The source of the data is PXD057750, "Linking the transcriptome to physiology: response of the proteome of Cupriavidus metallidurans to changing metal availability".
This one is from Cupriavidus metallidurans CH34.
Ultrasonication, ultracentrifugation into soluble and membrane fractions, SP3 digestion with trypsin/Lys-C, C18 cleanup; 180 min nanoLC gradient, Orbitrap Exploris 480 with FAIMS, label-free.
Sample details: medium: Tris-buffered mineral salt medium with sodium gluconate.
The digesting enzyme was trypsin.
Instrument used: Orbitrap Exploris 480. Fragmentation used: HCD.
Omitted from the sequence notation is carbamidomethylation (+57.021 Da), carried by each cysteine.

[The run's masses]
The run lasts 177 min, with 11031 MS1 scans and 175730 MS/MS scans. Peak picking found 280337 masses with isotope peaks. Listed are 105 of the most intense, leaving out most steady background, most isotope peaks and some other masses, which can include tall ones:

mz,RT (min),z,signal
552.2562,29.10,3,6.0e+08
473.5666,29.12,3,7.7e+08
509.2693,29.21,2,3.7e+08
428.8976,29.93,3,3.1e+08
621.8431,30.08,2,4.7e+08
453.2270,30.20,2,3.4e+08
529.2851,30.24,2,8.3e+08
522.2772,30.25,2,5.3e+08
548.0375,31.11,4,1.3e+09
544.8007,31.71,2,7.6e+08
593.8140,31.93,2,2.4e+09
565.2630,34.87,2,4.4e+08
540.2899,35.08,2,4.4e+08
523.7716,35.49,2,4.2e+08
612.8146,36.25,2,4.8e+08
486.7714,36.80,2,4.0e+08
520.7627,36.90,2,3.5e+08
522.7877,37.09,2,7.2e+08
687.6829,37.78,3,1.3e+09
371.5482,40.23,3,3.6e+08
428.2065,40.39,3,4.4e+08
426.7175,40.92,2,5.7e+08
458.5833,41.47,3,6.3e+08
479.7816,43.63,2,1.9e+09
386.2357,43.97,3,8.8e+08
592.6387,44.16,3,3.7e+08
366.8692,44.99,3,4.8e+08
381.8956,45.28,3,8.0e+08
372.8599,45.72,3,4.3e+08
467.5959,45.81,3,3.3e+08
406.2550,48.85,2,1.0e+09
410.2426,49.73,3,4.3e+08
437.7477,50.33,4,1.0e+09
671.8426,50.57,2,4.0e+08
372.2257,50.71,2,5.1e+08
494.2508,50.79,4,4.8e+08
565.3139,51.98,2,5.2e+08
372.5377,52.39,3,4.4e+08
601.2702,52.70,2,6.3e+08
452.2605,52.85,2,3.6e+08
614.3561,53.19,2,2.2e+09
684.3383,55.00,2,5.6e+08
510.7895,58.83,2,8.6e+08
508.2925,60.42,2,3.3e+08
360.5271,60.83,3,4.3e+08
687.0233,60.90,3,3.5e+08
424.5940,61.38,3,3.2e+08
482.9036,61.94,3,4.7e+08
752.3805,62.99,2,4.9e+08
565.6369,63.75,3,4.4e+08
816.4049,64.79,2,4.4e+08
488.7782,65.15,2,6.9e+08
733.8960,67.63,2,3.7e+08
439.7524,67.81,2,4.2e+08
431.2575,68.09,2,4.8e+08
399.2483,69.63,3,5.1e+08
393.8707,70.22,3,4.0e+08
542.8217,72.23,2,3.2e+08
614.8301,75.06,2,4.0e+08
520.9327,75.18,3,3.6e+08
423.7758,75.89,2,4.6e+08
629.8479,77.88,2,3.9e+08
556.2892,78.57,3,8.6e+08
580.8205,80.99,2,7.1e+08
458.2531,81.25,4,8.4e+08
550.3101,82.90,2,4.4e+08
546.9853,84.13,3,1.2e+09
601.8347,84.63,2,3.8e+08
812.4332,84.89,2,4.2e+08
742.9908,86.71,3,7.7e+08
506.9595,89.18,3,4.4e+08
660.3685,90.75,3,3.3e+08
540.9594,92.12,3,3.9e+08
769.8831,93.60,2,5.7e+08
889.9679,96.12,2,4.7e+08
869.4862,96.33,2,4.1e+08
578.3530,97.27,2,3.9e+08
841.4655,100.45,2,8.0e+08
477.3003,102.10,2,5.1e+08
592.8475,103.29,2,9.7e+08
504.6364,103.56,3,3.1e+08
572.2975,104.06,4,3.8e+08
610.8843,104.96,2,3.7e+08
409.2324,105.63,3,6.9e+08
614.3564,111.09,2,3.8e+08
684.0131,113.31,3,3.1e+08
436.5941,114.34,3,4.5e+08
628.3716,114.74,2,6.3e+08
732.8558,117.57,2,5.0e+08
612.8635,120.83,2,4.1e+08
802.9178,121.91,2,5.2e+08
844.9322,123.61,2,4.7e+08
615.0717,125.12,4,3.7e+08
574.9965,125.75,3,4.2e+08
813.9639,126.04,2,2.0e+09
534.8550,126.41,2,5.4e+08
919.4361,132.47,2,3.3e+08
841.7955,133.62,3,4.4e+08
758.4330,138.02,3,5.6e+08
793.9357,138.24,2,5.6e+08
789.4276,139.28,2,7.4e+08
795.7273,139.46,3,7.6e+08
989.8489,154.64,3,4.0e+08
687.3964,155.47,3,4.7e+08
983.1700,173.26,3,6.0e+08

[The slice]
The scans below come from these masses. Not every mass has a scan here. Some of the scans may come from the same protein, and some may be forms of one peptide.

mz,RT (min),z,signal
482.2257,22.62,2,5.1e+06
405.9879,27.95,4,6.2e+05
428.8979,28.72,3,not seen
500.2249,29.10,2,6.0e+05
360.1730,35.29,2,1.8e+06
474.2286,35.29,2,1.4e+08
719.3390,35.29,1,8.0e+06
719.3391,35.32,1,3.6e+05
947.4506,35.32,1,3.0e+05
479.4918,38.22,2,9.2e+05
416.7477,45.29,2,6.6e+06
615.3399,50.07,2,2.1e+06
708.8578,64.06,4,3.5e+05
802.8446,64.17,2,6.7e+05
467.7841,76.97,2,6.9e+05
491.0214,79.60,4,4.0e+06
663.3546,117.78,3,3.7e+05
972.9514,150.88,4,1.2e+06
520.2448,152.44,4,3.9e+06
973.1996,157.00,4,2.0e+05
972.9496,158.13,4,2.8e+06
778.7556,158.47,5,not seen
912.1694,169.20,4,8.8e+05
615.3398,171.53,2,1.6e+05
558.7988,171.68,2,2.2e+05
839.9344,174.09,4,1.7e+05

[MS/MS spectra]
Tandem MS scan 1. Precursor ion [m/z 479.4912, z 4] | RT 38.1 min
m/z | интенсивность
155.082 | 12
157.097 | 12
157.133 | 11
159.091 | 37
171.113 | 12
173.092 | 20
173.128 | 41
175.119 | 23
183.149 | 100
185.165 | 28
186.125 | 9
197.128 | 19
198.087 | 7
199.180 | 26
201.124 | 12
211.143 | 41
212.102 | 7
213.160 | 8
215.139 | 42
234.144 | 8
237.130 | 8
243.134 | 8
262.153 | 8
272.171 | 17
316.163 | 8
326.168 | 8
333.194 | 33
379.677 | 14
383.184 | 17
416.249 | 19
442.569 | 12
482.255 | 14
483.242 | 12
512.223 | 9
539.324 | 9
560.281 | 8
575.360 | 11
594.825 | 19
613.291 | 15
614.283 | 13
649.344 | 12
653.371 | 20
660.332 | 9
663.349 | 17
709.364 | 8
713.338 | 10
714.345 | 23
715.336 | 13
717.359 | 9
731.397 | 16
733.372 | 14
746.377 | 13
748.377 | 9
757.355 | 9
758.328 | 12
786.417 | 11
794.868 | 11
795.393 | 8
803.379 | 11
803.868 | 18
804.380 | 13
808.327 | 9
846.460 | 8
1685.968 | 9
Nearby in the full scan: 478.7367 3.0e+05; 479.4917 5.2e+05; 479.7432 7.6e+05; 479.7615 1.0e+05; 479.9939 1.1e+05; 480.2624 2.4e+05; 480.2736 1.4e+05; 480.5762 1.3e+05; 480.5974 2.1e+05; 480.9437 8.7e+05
Interpretation: unassigned

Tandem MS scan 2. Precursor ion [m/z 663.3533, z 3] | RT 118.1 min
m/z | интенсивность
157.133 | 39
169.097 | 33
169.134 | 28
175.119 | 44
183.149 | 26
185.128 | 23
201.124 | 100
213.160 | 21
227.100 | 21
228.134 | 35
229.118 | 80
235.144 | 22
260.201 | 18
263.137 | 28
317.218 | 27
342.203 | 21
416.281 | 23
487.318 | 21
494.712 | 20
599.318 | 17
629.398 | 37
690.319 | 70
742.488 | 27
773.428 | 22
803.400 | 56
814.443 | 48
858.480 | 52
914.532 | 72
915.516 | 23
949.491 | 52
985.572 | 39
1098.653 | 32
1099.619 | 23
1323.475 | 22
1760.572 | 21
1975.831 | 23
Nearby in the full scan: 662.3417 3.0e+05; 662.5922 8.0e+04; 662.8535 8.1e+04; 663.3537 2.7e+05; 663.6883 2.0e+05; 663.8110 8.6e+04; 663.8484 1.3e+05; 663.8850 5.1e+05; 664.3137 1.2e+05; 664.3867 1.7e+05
Interpretation: not identified

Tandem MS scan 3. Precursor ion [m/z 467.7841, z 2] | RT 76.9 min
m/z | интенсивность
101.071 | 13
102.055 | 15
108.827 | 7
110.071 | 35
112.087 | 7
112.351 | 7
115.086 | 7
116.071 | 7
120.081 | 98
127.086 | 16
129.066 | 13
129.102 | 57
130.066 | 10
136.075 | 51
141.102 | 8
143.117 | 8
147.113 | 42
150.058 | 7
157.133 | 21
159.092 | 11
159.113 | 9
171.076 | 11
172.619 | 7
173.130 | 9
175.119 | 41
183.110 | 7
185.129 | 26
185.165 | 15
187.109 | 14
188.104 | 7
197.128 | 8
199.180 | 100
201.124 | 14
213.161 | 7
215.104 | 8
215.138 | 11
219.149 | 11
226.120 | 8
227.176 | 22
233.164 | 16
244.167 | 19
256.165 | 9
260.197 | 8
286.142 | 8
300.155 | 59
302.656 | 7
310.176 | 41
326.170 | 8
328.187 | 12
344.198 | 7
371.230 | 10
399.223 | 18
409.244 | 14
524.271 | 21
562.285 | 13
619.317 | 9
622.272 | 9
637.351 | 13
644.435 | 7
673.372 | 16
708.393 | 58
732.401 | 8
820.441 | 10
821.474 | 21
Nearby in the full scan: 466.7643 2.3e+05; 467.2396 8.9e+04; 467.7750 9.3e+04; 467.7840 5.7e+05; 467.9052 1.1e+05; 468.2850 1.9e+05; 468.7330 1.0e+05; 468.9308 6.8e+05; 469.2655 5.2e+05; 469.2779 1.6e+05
Interpretation: LLAIDVYK - 0.99
Source protein: DUF411 domain-containing protein (Rmet_1155, Q1LP85)
Peak assignments: 129.102: y(1)-18, 136.075: imm Y, 147.113: y(1), 199.180: a(2), 227.176: b(2), 300.155: int(AID), 310.176: y(2), 328.187: int(IDV), 399.223: int(AIDV), 409.244: y(3), 524.271: y(4), 637.351: y(5), 708.393: y(6), 821.474: y(7)

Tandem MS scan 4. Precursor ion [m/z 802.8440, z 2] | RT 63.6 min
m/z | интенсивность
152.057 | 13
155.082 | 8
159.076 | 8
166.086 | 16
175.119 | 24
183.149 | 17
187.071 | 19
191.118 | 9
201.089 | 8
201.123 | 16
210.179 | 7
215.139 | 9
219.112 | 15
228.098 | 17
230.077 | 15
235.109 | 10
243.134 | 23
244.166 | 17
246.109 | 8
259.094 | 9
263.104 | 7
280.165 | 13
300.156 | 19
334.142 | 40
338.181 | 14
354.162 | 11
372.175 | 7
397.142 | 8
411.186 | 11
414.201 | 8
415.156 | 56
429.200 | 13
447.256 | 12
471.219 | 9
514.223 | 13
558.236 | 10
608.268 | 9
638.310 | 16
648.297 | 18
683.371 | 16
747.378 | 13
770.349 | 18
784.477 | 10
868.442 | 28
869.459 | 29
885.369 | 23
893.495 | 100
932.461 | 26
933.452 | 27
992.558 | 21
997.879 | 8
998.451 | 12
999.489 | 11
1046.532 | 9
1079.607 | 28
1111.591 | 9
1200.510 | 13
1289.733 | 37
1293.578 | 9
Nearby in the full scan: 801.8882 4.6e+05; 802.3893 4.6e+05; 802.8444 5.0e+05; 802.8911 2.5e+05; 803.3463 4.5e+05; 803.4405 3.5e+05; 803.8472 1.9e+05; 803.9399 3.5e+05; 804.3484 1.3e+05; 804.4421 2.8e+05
Interpretation: ADFADSIDANAVHGSD - 0.99
Source protein: Nucleoside diphosphate kinase (ndk, Q1LLI7)
Peak assignments: 159.076: a(2), 187.071: b(2), 300.156: int(IDA), 334.142: b(3), 397.142: y(4)-18, 414.201: int(IDAN), 415.156: y(4), 514.223: y(5), 770.349: y(8), 885.369: y(9), 998.451: y(10), 1200.510: y(12)

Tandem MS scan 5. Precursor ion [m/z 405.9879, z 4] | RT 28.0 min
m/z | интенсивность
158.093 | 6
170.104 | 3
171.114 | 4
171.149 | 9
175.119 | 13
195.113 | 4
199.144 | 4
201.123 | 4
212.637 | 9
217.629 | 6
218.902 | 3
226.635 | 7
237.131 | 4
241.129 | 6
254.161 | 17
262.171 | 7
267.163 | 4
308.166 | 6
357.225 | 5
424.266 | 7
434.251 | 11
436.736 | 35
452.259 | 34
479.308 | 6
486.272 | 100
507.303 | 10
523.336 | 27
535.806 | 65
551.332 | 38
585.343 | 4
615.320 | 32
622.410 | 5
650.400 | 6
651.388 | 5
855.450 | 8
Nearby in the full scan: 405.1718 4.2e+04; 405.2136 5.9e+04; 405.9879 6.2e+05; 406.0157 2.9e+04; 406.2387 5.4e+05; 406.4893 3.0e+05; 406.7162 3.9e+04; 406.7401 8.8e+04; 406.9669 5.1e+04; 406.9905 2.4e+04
Interpretation: PRPTVVVTRPAGQSR - 0.99
Source protein: Bifunctional protein (Uroporphyrinogen-III synthase transmembrane protein and Uroporphyrin-III C-methyltransferase) (hemDX, Q1LJQ5)
Peak assignments: 158.093: y(1)-17, 171.149: int(VV-28), 175.119: y(1), 199.144: int(VV), 201.123: int(TV), 217.629: b(4)-18^2, 226.635: b(4)^2, 237.131: b(2)-17, 254.161: b(2), 267.163: b(5)-18^2, 308.166: y(6)^2, 357.225: int(VTR), 424.266: a(4), 434.251: b(4)-18, 436.736: y(8)^2, 452.259: b(4), 486.272: y(9)^2, 523.336: a(5), 535.806: y(10)^2, 551.332: b(5), 585.343: y(11)^2, 615.320: y(6), 650.400: b(6), 855.450: y(8)-17

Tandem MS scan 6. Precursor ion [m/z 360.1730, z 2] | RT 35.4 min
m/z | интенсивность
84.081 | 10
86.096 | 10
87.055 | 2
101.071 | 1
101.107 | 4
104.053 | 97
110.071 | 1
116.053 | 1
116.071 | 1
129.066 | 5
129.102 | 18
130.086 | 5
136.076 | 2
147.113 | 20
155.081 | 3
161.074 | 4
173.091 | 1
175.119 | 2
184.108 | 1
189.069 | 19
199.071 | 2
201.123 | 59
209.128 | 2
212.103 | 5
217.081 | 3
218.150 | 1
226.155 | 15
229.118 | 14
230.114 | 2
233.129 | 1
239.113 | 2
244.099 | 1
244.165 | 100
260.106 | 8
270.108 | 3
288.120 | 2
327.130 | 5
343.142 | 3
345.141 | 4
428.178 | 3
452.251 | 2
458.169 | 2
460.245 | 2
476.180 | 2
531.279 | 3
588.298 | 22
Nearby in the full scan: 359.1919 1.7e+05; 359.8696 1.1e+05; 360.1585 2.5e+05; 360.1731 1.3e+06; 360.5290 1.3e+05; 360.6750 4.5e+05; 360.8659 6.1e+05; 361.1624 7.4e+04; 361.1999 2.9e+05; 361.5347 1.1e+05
Interpretation: MGATDPK - 0.98
Source protein: Nucleoside diphosphate kinase (ndk, Q1LLI7)
Peak assignments: 84.081: imm K-17, 101.071: int(GA-28), 101.107: imm K, 104.053: imm M, 129.066: int(GA), 129.102: y(1)-18, 130.086: y(1)-17, 147.113: y(1), 155.081: int(AT-18), 161.074: a(2), 173.091: int(AT), 189.069: b(2), 199.071: int(TD-18), 212.103: int(GAT-18), 217.081: int(TD), 226.155: y(2)-18, 230.114: int(GAT), 244.165: y(2), 260.106: b(3), 270.108: int(ATD-18), 288.120: int(ATD), 343.142: b(4)-18, 345.141: int(GATD), 458.169: b(5)-18, 460.245: y(4), 476.180: b(5), 531.279: y(5), 588.298: y(6)

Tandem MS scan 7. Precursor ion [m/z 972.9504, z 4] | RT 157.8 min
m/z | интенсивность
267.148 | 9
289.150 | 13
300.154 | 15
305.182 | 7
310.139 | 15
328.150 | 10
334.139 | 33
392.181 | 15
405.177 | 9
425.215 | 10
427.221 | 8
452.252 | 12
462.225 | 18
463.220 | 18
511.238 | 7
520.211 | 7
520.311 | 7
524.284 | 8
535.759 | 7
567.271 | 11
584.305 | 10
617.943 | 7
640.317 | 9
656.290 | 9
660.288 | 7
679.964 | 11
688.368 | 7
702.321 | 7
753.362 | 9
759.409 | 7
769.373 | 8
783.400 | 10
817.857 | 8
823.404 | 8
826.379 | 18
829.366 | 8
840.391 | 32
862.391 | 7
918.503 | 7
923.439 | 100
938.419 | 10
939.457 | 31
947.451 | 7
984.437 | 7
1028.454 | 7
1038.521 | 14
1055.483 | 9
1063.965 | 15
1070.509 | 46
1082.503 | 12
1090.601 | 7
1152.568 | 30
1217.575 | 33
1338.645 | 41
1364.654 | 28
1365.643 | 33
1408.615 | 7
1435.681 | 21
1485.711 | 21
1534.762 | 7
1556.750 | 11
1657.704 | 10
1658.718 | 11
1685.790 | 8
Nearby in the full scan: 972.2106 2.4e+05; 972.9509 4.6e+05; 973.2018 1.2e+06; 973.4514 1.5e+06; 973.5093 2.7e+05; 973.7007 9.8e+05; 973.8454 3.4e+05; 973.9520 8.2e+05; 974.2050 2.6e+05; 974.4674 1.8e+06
Interpretation: ADFADSIDANAVHGSDAPETAAVEVAFFFPGMNVYSR - 0.90
Source protein: Nucleoside diphosphate kinase (ndk, Q1LLI7)
Peak assignments: 300.154: int(IDA), 310.139: int(PET-18), 328.150: int(PET), 334.139: b(3), 405.177: b(4), 425.215: y(3), 462.225: y(8)^2, 520.211: b(5), 524.284: y(4), 535.759: y(9)^2, 702.321: b(7)-18, 769.373: y(6), 823.404: y(14)-18^2, 826.379: y(7), 829.366: b(17)^2, 923.439: y(8), 1028.454: b(21)^2, 1063.965: b(22)^2, 1070.509: y(9), 1217.575: y(10), 1364.654: y(11), 1435.681: y(12), 1534.762: y(13), 1657.704: b(17), 1658.718: b(17) isotope

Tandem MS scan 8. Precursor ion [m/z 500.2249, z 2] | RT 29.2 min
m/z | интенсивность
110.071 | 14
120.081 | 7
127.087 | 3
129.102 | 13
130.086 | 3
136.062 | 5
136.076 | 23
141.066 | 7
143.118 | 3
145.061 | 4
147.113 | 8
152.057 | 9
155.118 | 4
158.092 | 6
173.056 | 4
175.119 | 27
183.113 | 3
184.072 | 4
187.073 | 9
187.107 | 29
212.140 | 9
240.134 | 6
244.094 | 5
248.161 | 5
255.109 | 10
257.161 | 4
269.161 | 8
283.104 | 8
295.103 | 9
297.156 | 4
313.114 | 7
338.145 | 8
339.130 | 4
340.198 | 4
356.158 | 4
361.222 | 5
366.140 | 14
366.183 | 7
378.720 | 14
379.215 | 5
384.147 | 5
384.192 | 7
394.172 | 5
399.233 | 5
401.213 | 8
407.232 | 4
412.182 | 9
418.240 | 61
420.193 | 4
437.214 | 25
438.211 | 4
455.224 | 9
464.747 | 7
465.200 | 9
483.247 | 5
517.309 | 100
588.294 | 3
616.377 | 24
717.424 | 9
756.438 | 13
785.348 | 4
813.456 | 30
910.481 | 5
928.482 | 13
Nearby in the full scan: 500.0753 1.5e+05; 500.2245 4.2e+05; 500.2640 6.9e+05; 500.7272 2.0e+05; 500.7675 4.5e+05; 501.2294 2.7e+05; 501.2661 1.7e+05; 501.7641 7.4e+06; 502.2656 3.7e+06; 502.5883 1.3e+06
Interpretation: DVDGAYMTK - 0.55
Source protein: Keratin, type II cytoskeletal 1 (KRT1, P04264, Homo sapiens) (or a close relative), a common contaminant, if the peptide is right
Peak assignments: 129.102: y(1)-18, 130.086: y(1)-17, 136.076: imm Y, 147.113: y(1), 187.107: a(2), 248.161: y(2), 785.348: y(7)

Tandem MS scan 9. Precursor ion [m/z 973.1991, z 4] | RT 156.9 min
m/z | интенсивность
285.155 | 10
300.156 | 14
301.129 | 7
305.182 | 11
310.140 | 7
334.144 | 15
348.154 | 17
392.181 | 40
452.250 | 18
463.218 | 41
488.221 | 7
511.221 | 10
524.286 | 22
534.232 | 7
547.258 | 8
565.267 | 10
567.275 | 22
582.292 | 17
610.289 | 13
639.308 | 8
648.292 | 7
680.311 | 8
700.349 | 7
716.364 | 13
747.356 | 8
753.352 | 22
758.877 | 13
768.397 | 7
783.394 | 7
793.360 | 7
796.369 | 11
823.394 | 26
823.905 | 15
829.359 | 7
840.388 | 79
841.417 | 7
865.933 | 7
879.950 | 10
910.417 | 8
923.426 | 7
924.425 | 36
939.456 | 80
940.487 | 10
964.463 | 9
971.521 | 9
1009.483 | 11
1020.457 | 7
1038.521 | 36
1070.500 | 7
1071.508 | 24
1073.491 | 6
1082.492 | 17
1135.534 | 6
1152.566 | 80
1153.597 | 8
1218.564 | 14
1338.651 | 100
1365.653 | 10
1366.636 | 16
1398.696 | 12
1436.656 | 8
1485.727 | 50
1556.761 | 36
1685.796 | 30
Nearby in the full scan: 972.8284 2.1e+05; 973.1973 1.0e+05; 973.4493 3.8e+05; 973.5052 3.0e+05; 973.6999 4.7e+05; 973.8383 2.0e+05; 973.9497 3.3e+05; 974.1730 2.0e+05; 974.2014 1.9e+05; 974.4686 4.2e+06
Relative to scan 7, this peptide measures about 0.99 Da heavier. The peaks in common include that scan's b(3), b(17)^2 and y(4). Moved by the same mass: scan 7's y(8) to 924.425, y(9) to 1071.508, y(10) to 1218.564, y(11) to 1365.653, y(12) to 1436.656.
Interpretation: ADFADSIDANAVHGSDAPETAAVEVAFFFPGMN(+0.98)VYSR - 0.90
Source protein: Nucleoside diphosphate kinase (ndk, Q1LLI7)
Peak assignments: 285.155: int(NAV), 300.156: int(IDA), 334.144: b(3), 524.286: y(4), 639.308: y(5), 829.359: b(17)^2, 924.425: y(8), 1071.508: y(9), 1152.566: y(21)^2, 1218.564: y(10), 1365.653: y(11), 1436.656: y(12), 1685.796: y(32)^2

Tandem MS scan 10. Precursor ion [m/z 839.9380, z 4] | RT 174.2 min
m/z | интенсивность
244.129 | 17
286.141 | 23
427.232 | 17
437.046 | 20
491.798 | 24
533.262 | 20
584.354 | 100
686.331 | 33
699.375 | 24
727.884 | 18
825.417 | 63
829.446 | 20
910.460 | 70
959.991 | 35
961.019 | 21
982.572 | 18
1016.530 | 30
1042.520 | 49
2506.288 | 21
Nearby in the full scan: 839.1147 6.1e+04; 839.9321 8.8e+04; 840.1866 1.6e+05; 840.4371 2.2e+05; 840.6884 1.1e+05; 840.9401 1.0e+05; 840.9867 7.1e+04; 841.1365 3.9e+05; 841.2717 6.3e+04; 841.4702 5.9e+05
Interpretation: SQKDFASGLMFILVGLGFSFVARGYSMGTAAK - 0.60
Source protein: DUF1468 domain-containing protein (Rmet_3963, Q1LG95), if the peptide is right
Peak assignments: 244.129: int(TAA), 533.262: b(10)^2, 825.417: y(16)^2, 910.460: y(18)^2, 959.991: y(19)^2, 1016.530: y(20)^2

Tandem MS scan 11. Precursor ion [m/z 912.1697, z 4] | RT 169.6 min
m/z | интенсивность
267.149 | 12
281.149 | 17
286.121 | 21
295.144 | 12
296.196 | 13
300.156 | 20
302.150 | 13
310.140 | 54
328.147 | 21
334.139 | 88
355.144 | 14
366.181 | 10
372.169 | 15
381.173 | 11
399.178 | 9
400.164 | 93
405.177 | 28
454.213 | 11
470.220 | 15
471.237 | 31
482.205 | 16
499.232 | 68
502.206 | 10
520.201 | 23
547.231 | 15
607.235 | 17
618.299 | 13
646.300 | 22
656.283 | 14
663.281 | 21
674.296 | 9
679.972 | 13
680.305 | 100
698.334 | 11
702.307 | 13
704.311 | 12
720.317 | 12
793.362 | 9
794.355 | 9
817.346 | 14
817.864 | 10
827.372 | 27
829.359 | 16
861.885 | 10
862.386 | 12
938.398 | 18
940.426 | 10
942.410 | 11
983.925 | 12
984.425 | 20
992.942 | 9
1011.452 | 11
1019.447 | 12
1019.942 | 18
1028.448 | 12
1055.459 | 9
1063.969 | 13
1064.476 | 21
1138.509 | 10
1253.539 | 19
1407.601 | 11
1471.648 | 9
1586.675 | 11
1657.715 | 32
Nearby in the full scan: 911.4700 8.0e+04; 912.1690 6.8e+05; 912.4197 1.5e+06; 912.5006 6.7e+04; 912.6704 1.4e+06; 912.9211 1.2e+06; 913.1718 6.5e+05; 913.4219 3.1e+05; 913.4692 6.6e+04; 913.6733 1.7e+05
Relative to scan 7, this peptide measures about 243.12 Da lighter. Recurring here: that scan's b(3), b(4), b(5), b(17), b(17)^2, b(21)^2 and b(22)^2. Moved by the same mass: that scan's y(8) to 680.305 (y(6) here), y(9) to 827.372 (y(7) here).
Interpretation: ADFADSIDANAVHGSDAPETAAVEVAFFFPGMNVY - 0.90
Source protein: Nucleoside diphosphate kinase (ndk, Q1LLI7)
Peak assignments: 267.149: int(FF-28), 281.149: y(2), 286.121: int(PGM), 295.144: int(FF), 300.156: int(IDA), 302.150: int(FPG), 310.140: int(PET-18), 328.147: int(PET), 334.139: b(3), 366.181: int(AFF), 400.164: int(PGMN), 405.177: b(4), 499.232: int(PGMNV), 520.201: b(5), 607.235: b(6), 663.281: y(6)-17, 680.305: y(6), 702.307: b(7)-18, 720.317: b(7), 817.346: b(8)-18, 827.372: y(7), 829.359: b(17)^2, 942.410: b(19)^2, 983.925: b(20)-18^2, 984.425: b(20)-17^2, 992.942: b(20)^2, 1019.447: b(21)-18^2, 1019.942: b(21)-17^2, 1028.448: b(21)^2, 1055.459: b(22)-17^2, 1063.969: b(22)^2, 1064.476: b(22)^2 isotope, 1471.648: b(15), 1586.675: b(16), 1657.715: b(17)

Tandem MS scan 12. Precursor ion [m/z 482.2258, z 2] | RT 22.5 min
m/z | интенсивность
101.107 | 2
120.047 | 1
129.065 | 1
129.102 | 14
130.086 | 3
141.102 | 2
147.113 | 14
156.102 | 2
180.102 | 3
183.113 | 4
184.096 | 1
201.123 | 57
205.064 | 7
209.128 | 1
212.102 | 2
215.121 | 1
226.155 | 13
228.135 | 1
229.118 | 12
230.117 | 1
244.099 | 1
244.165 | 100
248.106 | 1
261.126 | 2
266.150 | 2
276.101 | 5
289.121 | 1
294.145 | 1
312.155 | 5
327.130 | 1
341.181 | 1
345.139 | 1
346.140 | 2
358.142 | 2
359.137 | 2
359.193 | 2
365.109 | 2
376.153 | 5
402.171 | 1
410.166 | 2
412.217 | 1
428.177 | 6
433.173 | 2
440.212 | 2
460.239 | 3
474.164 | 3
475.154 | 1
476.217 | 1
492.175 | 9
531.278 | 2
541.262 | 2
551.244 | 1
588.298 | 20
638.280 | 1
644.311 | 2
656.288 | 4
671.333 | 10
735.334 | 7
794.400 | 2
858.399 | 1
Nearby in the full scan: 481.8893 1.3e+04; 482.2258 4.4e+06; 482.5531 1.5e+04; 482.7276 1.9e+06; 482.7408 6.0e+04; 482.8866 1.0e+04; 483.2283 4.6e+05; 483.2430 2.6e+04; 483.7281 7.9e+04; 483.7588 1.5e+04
Against scan 6, the neutral mass is about 244.11 Da heavier. The peaks in common include scan 6's y(1), y(2), y(4), y(5) and y(6). Shifted by that mass: that scan's b(2) to 433.173 (b(4) here).
Interpretation: DLM(+15.99)GATDPK - 0.99
Source protein: Nucleoside diphosphate kinase (ndk, Q1LLI7)
Peak assignments: 101.107: imm K, 129.065: int(GA), 129.102: y(1)-18, 130.086: y(1)-17, 147.113: y(1), 201.123: a(2), 205.064: int(M(+15.99)G), 226.155: y(2)-18, 229.118: b(2), 244.165: y(2), 261.126: int(LM(+15.99)), 276.101: int(M(+15.99)GA), 312.155: b(3)-64, 341.181: y(3)-18, 345.139: int(GATD), 358.142: b(3)-18, 359.193: y(3), 376.153: b(3), 433.173: b(4), 440.212: b(5)-64, 460.239: y(4), 531.278: y(5), 541.262: b(6)-64, 588.298: y(6), 656.288: b(7)-64, 671.333: y(7)-64, 735.334: y(7)

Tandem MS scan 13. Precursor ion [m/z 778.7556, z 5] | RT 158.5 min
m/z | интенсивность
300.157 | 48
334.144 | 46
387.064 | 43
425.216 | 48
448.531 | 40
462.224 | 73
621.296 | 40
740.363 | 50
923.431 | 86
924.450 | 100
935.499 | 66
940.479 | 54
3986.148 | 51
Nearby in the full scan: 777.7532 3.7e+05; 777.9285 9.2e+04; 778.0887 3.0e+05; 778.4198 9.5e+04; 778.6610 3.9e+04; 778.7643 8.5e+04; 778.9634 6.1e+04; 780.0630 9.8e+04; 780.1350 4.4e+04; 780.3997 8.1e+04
Against scan 7, the neutral mass is about 0.97 Da heavier. Recurring here: scan 7's b(3), y(3), y(8) and y(8)^2.
Interpretation: ADFADSIDAN(+0.98)AVHGSDAPETAAVEVAFFFPGMNVYSR - 0.50; ADFADSIDANAVHGSDAPETAAVEVAFFFPGMNVYSR selected as M+1 - 0.05
Source protein: Nucleoside diphosphate kinase (ndk, Q1LLI7), if the peptide is right
Peak assignments for the first candidate: 300.157: int(IDA), 334.144: b(3), 425.216: y(3), 462.224: y(8)^2, 621.296: y(5)-17, 923.431: y(8)

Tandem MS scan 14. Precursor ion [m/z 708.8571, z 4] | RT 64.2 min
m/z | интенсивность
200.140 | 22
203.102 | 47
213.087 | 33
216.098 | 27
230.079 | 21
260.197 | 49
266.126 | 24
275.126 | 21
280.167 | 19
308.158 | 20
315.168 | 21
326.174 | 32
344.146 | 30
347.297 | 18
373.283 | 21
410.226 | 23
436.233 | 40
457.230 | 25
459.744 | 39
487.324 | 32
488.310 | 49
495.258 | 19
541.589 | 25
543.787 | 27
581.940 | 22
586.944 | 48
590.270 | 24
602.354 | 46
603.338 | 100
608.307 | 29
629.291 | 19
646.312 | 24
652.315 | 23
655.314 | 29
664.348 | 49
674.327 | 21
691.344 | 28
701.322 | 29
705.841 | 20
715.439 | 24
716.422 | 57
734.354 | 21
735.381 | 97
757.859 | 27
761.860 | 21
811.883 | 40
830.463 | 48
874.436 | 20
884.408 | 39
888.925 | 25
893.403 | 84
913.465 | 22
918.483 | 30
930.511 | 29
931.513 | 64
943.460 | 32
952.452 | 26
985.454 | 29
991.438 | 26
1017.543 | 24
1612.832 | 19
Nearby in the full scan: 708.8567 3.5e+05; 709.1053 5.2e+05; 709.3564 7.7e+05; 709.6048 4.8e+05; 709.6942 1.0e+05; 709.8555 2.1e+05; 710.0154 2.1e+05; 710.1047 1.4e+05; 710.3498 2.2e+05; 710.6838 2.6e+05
Interpretation: unassigned

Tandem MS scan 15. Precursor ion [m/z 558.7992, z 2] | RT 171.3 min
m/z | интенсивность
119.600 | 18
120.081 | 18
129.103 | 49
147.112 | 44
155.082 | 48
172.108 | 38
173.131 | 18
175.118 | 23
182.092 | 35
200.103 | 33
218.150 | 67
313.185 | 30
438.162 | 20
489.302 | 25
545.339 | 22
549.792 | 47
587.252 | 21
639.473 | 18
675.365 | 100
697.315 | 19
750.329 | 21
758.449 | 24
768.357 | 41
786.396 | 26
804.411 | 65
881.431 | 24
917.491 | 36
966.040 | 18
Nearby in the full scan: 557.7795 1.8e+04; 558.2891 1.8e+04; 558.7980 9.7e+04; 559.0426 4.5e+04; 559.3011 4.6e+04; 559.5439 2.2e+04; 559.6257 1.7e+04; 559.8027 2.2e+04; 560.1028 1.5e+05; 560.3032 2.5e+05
Interpretation: QALEGESAIAK - 0.99
Source protein: Nucleoside diphosphate kinase (ndk, Q1LLI7)
Peak assignments: 129.103: y(1)-18, 147.112: y(1), 172.108: a(2), 182.092: b(2)-18, 200.103: b(2), 218.150: y(2), 313.185: b(3), 489.302: y(5), 549.792: p-18^2, 675.365: y(7), 697.315: b(7)-18, 768.357: b(8)-18, 786.396: y(8)-18, 804.411: y(8), 881.431: b(9)-18, 917.491: y(9)

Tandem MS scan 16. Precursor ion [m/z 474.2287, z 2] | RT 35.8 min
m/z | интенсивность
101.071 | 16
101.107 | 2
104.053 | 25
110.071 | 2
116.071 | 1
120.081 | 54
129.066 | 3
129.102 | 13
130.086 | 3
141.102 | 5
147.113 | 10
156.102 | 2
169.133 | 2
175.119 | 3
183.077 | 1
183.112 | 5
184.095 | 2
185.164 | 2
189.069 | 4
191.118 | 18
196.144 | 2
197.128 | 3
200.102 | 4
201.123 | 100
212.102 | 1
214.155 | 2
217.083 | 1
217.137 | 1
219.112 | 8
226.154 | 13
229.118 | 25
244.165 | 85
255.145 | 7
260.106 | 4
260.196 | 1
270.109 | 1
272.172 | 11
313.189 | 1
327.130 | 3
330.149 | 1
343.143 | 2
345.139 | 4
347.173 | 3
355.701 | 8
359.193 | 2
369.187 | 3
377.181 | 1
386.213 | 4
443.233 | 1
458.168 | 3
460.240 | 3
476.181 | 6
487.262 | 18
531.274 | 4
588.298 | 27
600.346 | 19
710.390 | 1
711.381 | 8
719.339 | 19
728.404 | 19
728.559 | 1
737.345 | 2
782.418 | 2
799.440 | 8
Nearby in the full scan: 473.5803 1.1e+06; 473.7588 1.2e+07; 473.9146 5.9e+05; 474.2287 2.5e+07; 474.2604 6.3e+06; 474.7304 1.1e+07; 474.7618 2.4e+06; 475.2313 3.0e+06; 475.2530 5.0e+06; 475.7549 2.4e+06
Relative to scan 12, the neutral mass is about 15.99 Da lighter. Recurring here: that scan's b(2), y(1), y(2), y(3), y(4), y(5) and y(6). Moved by the same mass: that scan's y(7) to 719.339.
Interpretation: DLMGATDPK - 0.99
Source protein: Nucleoside diphosphate kinase (ndk, Q1LLI7)
Peak assignments: 101.071: int(GA-28), 101.107: imm K, 104.053: imm M, 129.066: int(GA), 129.102: y(1)-18, 130.086: y(1)-17, 147.113: y(1), 189.069: int(MG), 201.123: a(2), 217.083: int(TD), 226.154: y(2)-18, 229.118: b(2), 244.165: y(2), 260.106: int(MGA), 345.139: int(GATD), 359.193: y(3), 460.240: y(4), 531.274: y(5), 588.298: y(6), 719.339: y(7)
Apparently also in the isolation window: FAQLTNPR (2+), giving 175.119: y(1), 219.112: b(2), 272.172: y(2), 347.173: b(3), 386.213: y(3), 487.262: y(4), 600.346: y(5), 728.404: y(6), 799.440: y(7)

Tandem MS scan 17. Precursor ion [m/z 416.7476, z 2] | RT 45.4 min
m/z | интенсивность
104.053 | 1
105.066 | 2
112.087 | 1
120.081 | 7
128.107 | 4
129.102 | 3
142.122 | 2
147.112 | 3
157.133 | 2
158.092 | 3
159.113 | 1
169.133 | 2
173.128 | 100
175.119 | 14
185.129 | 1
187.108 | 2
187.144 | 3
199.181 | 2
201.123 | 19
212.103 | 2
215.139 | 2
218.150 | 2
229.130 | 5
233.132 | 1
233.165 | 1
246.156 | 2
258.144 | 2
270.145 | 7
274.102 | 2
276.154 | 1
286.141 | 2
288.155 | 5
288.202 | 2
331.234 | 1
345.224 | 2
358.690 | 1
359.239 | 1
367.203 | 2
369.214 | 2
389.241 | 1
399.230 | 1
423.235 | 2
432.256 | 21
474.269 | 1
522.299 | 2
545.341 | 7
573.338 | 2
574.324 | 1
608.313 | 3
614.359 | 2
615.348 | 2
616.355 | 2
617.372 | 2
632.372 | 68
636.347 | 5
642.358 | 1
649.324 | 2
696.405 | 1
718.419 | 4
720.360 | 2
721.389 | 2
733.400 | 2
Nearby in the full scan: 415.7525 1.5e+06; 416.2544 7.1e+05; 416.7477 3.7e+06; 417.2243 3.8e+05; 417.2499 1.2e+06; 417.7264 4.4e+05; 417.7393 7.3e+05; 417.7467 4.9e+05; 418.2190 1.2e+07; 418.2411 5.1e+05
Interpretation: SISISVAR - 0.95
Source protein: Keratin, type II cytoskeletal 1 (KRT1, P04264, Homo sapiens) (or a close relative), a common contaminant
Peak assignments: 112.087: imm R-17, 158.092: y(1)-17, 159.113: int(SV-28), 173.128: a(2), 175.119: y(1), 187.108: int(SV), 201.123: b(2), 229.130: y(2)-17, 246.156: y(2), 258.144: int(SVA), 270.145: b(3)-18, 288.155: b(3), 345.224: y(3), 432.256: y(4), 545.341: y(5), 614.359: y(6)-18, 615.348: y(6)-17, 632.372: y(6)

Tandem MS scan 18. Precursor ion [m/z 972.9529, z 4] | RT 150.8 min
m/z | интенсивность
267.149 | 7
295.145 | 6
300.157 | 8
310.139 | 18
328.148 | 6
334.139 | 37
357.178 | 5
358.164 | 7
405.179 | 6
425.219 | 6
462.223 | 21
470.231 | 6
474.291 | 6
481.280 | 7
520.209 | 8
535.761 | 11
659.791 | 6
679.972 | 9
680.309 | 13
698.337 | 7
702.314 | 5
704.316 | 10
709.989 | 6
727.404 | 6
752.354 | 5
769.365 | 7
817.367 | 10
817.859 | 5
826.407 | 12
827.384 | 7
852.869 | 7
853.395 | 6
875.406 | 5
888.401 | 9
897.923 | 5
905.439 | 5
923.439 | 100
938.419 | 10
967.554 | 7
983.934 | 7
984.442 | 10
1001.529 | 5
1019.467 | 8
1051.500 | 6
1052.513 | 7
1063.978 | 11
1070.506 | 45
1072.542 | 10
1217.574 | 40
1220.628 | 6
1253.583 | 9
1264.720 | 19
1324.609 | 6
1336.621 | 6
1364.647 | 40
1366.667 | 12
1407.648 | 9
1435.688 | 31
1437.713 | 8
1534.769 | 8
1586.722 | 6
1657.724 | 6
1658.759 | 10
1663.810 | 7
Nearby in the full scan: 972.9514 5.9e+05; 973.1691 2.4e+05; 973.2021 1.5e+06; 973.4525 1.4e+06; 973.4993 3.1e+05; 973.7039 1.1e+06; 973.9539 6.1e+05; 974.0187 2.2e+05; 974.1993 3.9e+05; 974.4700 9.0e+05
Same precursor as scan 7, but 7 min earlier. The peaks in common include that scan's y(8), y(8)^2, y(9), y(9)^2, y(10), y(11), y(12) and y(13).
Interpretation: ADFADSIDANAVHGSDAPETAAVEVAFFFPGMNVYSR - 0.90
Source protein: Nucleoside diphosphate kinase (ndk, Q1LLI7)
Peak assignments: 267.149: int(FF-28), 295.145: int(FF), 300.157: int(IDA), 334.139: b(3), 405.179: b(4), 425.219: y(3), 462.223: y(8)^2, 470.231: int(PETAA), 520.209: b(5), 535.761: y(9)^2, 702.314: b(7)-18, 752.354: y(6)-17, 769.365: y(6), 826.407: y(7), 905.439: y(8)-18, 923.439: y(8), 983.934: b(20)-18^2, 984.442: b(20)-18^2 isotope, 1019.467: b(21)-18^2, 1052.513: y(9)-18, 1063.978: b(22)^2, 1070.506: y(9), 1217.574: y(10), 1336.621: b(27)^2, 1364.647: y(11), 1435.688: y(12), 1534.769: y(13), 1657.724: b(17), 1663.810: y(14)

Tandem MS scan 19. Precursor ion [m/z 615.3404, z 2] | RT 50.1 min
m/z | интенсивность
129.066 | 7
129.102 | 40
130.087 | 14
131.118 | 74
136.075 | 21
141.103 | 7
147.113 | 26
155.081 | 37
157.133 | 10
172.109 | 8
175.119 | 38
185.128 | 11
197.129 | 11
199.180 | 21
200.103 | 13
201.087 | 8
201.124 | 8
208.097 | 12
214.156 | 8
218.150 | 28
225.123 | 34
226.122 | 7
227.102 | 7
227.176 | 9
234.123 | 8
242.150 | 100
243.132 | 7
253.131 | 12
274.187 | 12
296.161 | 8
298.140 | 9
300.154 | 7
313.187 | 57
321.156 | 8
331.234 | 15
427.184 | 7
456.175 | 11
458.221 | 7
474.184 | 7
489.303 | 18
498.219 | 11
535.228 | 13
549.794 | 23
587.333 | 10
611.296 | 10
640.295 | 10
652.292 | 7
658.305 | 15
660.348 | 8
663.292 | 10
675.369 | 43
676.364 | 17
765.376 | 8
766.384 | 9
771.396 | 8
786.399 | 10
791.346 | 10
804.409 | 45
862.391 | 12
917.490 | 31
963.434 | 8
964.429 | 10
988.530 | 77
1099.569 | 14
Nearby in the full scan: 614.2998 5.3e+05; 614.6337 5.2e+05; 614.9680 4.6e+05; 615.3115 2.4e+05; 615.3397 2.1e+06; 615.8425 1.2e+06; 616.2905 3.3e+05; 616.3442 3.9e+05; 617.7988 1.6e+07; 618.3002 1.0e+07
Relative to scan 15, the neutral mass is about 113.08 Da heavier. Recurring here: that scan's y(1), y(2), y(5), y(7), y(8) and y(9). Shifted by that mass: that scan's b(2) to 313.187 (b(3) here).
Interpretation: IQALEGESAIAK - 0.99
Source protein: Nucleoside diphosphate kinase (ndk, Q1LLI7)
Peak assignments: 129.102: y(1)-18, 130.087: y(1)-17, 147.113: y(1), 157.133: int(AL-28), 172.109: int(QA-28), 185.128: int(AL), 200.103: int(QA), 201.124: y(2)-17, 214.156: a(2), 218.150: y(2), 225.123: b(2)-17, 242.150: b(2), 243.132: int(LE), 296.161: b(3)-17, 300.154: int(LEG), 313.187: b(3), 331.234: y(3), 489.303: y(5), 549.794: y(11)-18^2, 675.369: y(7), 786.399: y(8)-18, 804.409: y(8), 917.490: y(9), 988.530: y(10), 1099.569: y(11)-17

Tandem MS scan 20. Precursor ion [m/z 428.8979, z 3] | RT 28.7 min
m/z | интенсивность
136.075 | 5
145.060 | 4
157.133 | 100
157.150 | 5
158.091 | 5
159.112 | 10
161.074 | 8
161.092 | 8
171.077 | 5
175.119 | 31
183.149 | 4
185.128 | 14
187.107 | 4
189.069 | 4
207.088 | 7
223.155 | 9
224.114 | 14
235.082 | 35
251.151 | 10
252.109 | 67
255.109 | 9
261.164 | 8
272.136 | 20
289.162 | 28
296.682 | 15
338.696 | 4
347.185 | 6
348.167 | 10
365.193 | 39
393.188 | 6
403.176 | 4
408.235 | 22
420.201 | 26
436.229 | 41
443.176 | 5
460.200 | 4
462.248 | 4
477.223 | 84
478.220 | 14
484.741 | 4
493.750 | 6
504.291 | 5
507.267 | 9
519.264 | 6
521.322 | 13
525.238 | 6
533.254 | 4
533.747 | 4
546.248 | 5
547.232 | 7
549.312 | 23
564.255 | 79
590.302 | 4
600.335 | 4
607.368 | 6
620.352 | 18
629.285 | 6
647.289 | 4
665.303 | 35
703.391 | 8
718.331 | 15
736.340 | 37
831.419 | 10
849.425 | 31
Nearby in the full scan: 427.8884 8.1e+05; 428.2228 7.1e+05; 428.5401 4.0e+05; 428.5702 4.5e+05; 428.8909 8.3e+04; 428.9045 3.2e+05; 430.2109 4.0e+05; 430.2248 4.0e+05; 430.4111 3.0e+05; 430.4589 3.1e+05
Interpretation: no peptide assigned

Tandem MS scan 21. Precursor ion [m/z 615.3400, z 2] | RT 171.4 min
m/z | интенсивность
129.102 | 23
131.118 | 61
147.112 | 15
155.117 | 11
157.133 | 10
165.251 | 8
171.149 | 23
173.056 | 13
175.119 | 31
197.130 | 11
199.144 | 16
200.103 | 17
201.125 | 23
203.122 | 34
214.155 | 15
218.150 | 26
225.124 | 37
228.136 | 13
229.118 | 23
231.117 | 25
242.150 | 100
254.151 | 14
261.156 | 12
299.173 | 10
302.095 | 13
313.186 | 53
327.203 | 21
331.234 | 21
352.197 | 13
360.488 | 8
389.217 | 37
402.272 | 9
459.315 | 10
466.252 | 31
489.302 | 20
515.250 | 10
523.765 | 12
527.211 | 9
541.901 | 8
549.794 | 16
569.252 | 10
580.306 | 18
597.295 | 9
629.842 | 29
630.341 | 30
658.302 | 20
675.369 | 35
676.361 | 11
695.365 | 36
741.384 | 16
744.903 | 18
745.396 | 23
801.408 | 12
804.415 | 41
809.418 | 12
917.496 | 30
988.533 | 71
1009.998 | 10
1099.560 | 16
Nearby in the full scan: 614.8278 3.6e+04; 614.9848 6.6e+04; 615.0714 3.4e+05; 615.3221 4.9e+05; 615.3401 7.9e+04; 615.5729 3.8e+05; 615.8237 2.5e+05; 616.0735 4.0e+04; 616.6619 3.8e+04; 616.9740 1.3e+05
Same precursor as scan 19, but 121 min later. The peaks in common include scan 19's y(1), y(2), y(3), y(5), y(7), y(8), y(9) and y(10).
Interpretation: IQALEGESAIAK - 0.99
Source protein: Nucleoside diphosphate kinase (ndk, Q1LLI7)
Peak assignments: 129.102: y(1)-18, 147.112: y(1), 200.103: int(QA), 201.125: y(2)-17, 214.155: a(2), 218.150: y(2), 225.124: b(2)-17, 242.150: b(2), 313.186: b(3), 331.234: y(3), 402.272: y(4), 489.302: y(5), 549.794: y(11)-18^2, 675.369: y(7), 741.384: b(7), 804.415: y(8), 917.496: y(9), 988.533: y(10), 1099.560: y(11)-17

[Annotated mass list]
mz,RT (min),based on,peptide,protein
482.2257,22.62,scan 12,DLM(+15.99)GATDPK,ndk
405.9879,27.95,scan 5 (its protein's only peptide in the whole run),PRPTVVVTRPAGQSR,hemDX (rests on one peptide)
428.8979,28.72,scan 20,no label,-
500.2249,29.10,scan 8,DVDGAYMTK (uncertain),"KRT1 of Homo sapiens (or a close relative), a contaminant, if the peptide is right"
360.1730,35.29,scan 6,MGATDPK,ndk
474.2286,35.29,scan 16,DLMGATDPK,ndk
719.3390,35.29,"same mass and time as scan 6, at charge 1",MGATDPK,ndk
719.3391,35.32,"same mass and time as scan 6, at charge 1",MGATDPK,ndk
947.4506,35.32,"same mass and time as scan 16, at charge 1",DLMGATDPK,ndk
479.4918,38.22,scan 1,no label,-
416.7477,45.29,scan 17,SISISVAR,"KRT1 of Homo sapiens (or a close relative), a contaminant"
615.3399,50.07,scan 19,IQALEGESAIAK,ndk
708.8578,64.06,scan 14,no label,-
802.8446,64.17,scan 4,ADFADSIDANAVHGSD,ndk
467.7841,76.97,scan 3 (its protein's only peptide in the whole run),LLAIDVYK,DUF411 domain-containing protein (Q1LP85) (rests on one peptide)
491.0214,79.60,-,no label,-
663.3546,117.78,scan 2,no label,-
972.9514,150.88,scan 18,ADFADSIDANAVHGSDAPETAAVEVAFFFPGMNVYSR,ndk
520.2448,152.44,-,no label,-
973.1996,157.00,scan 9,ADFADSIDANAVHGSDAPETAAVEVAFFFPGMN(+0.98)VYSR,ndk
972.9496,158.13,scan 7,ADFADSIDANAVHGSDAPETAAVEVAFFFPGMNVYSR,ndk
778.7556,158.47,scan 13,ADFADSIDAN(+0.98)AVHGSDAPETAAVEVAFFFPGMNVYSR (uncertain),"ndk, if the peptide is right"
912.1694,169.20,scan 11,ADFADSIDANAVHGSDAPETAAVEVAFFFPGMNVY,ndk
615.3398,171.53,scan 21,IQALEGESAIAK,ndk
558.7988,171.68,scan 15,QALEGESAIAK,ndk
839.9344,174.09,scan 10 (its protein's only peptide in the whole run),SQKDFASGLMFILVGLGFSFVARGYSMGTAAK (uncertain),"DUF1468 domain-containing protein (Q1LG95), if the peptide is right (rests on one peptide)"

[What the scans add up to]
- Scans 4, 6, 7, 9, 11, 12, 15, 16, 18, 19 and 21: 7 peptides of Nucleoside diphosphate kinase (ndk, Q1LLI7). These scans cover residues 74-85, 88-96 and 105-141 of its 141 residues. Scan 13 may belong here too.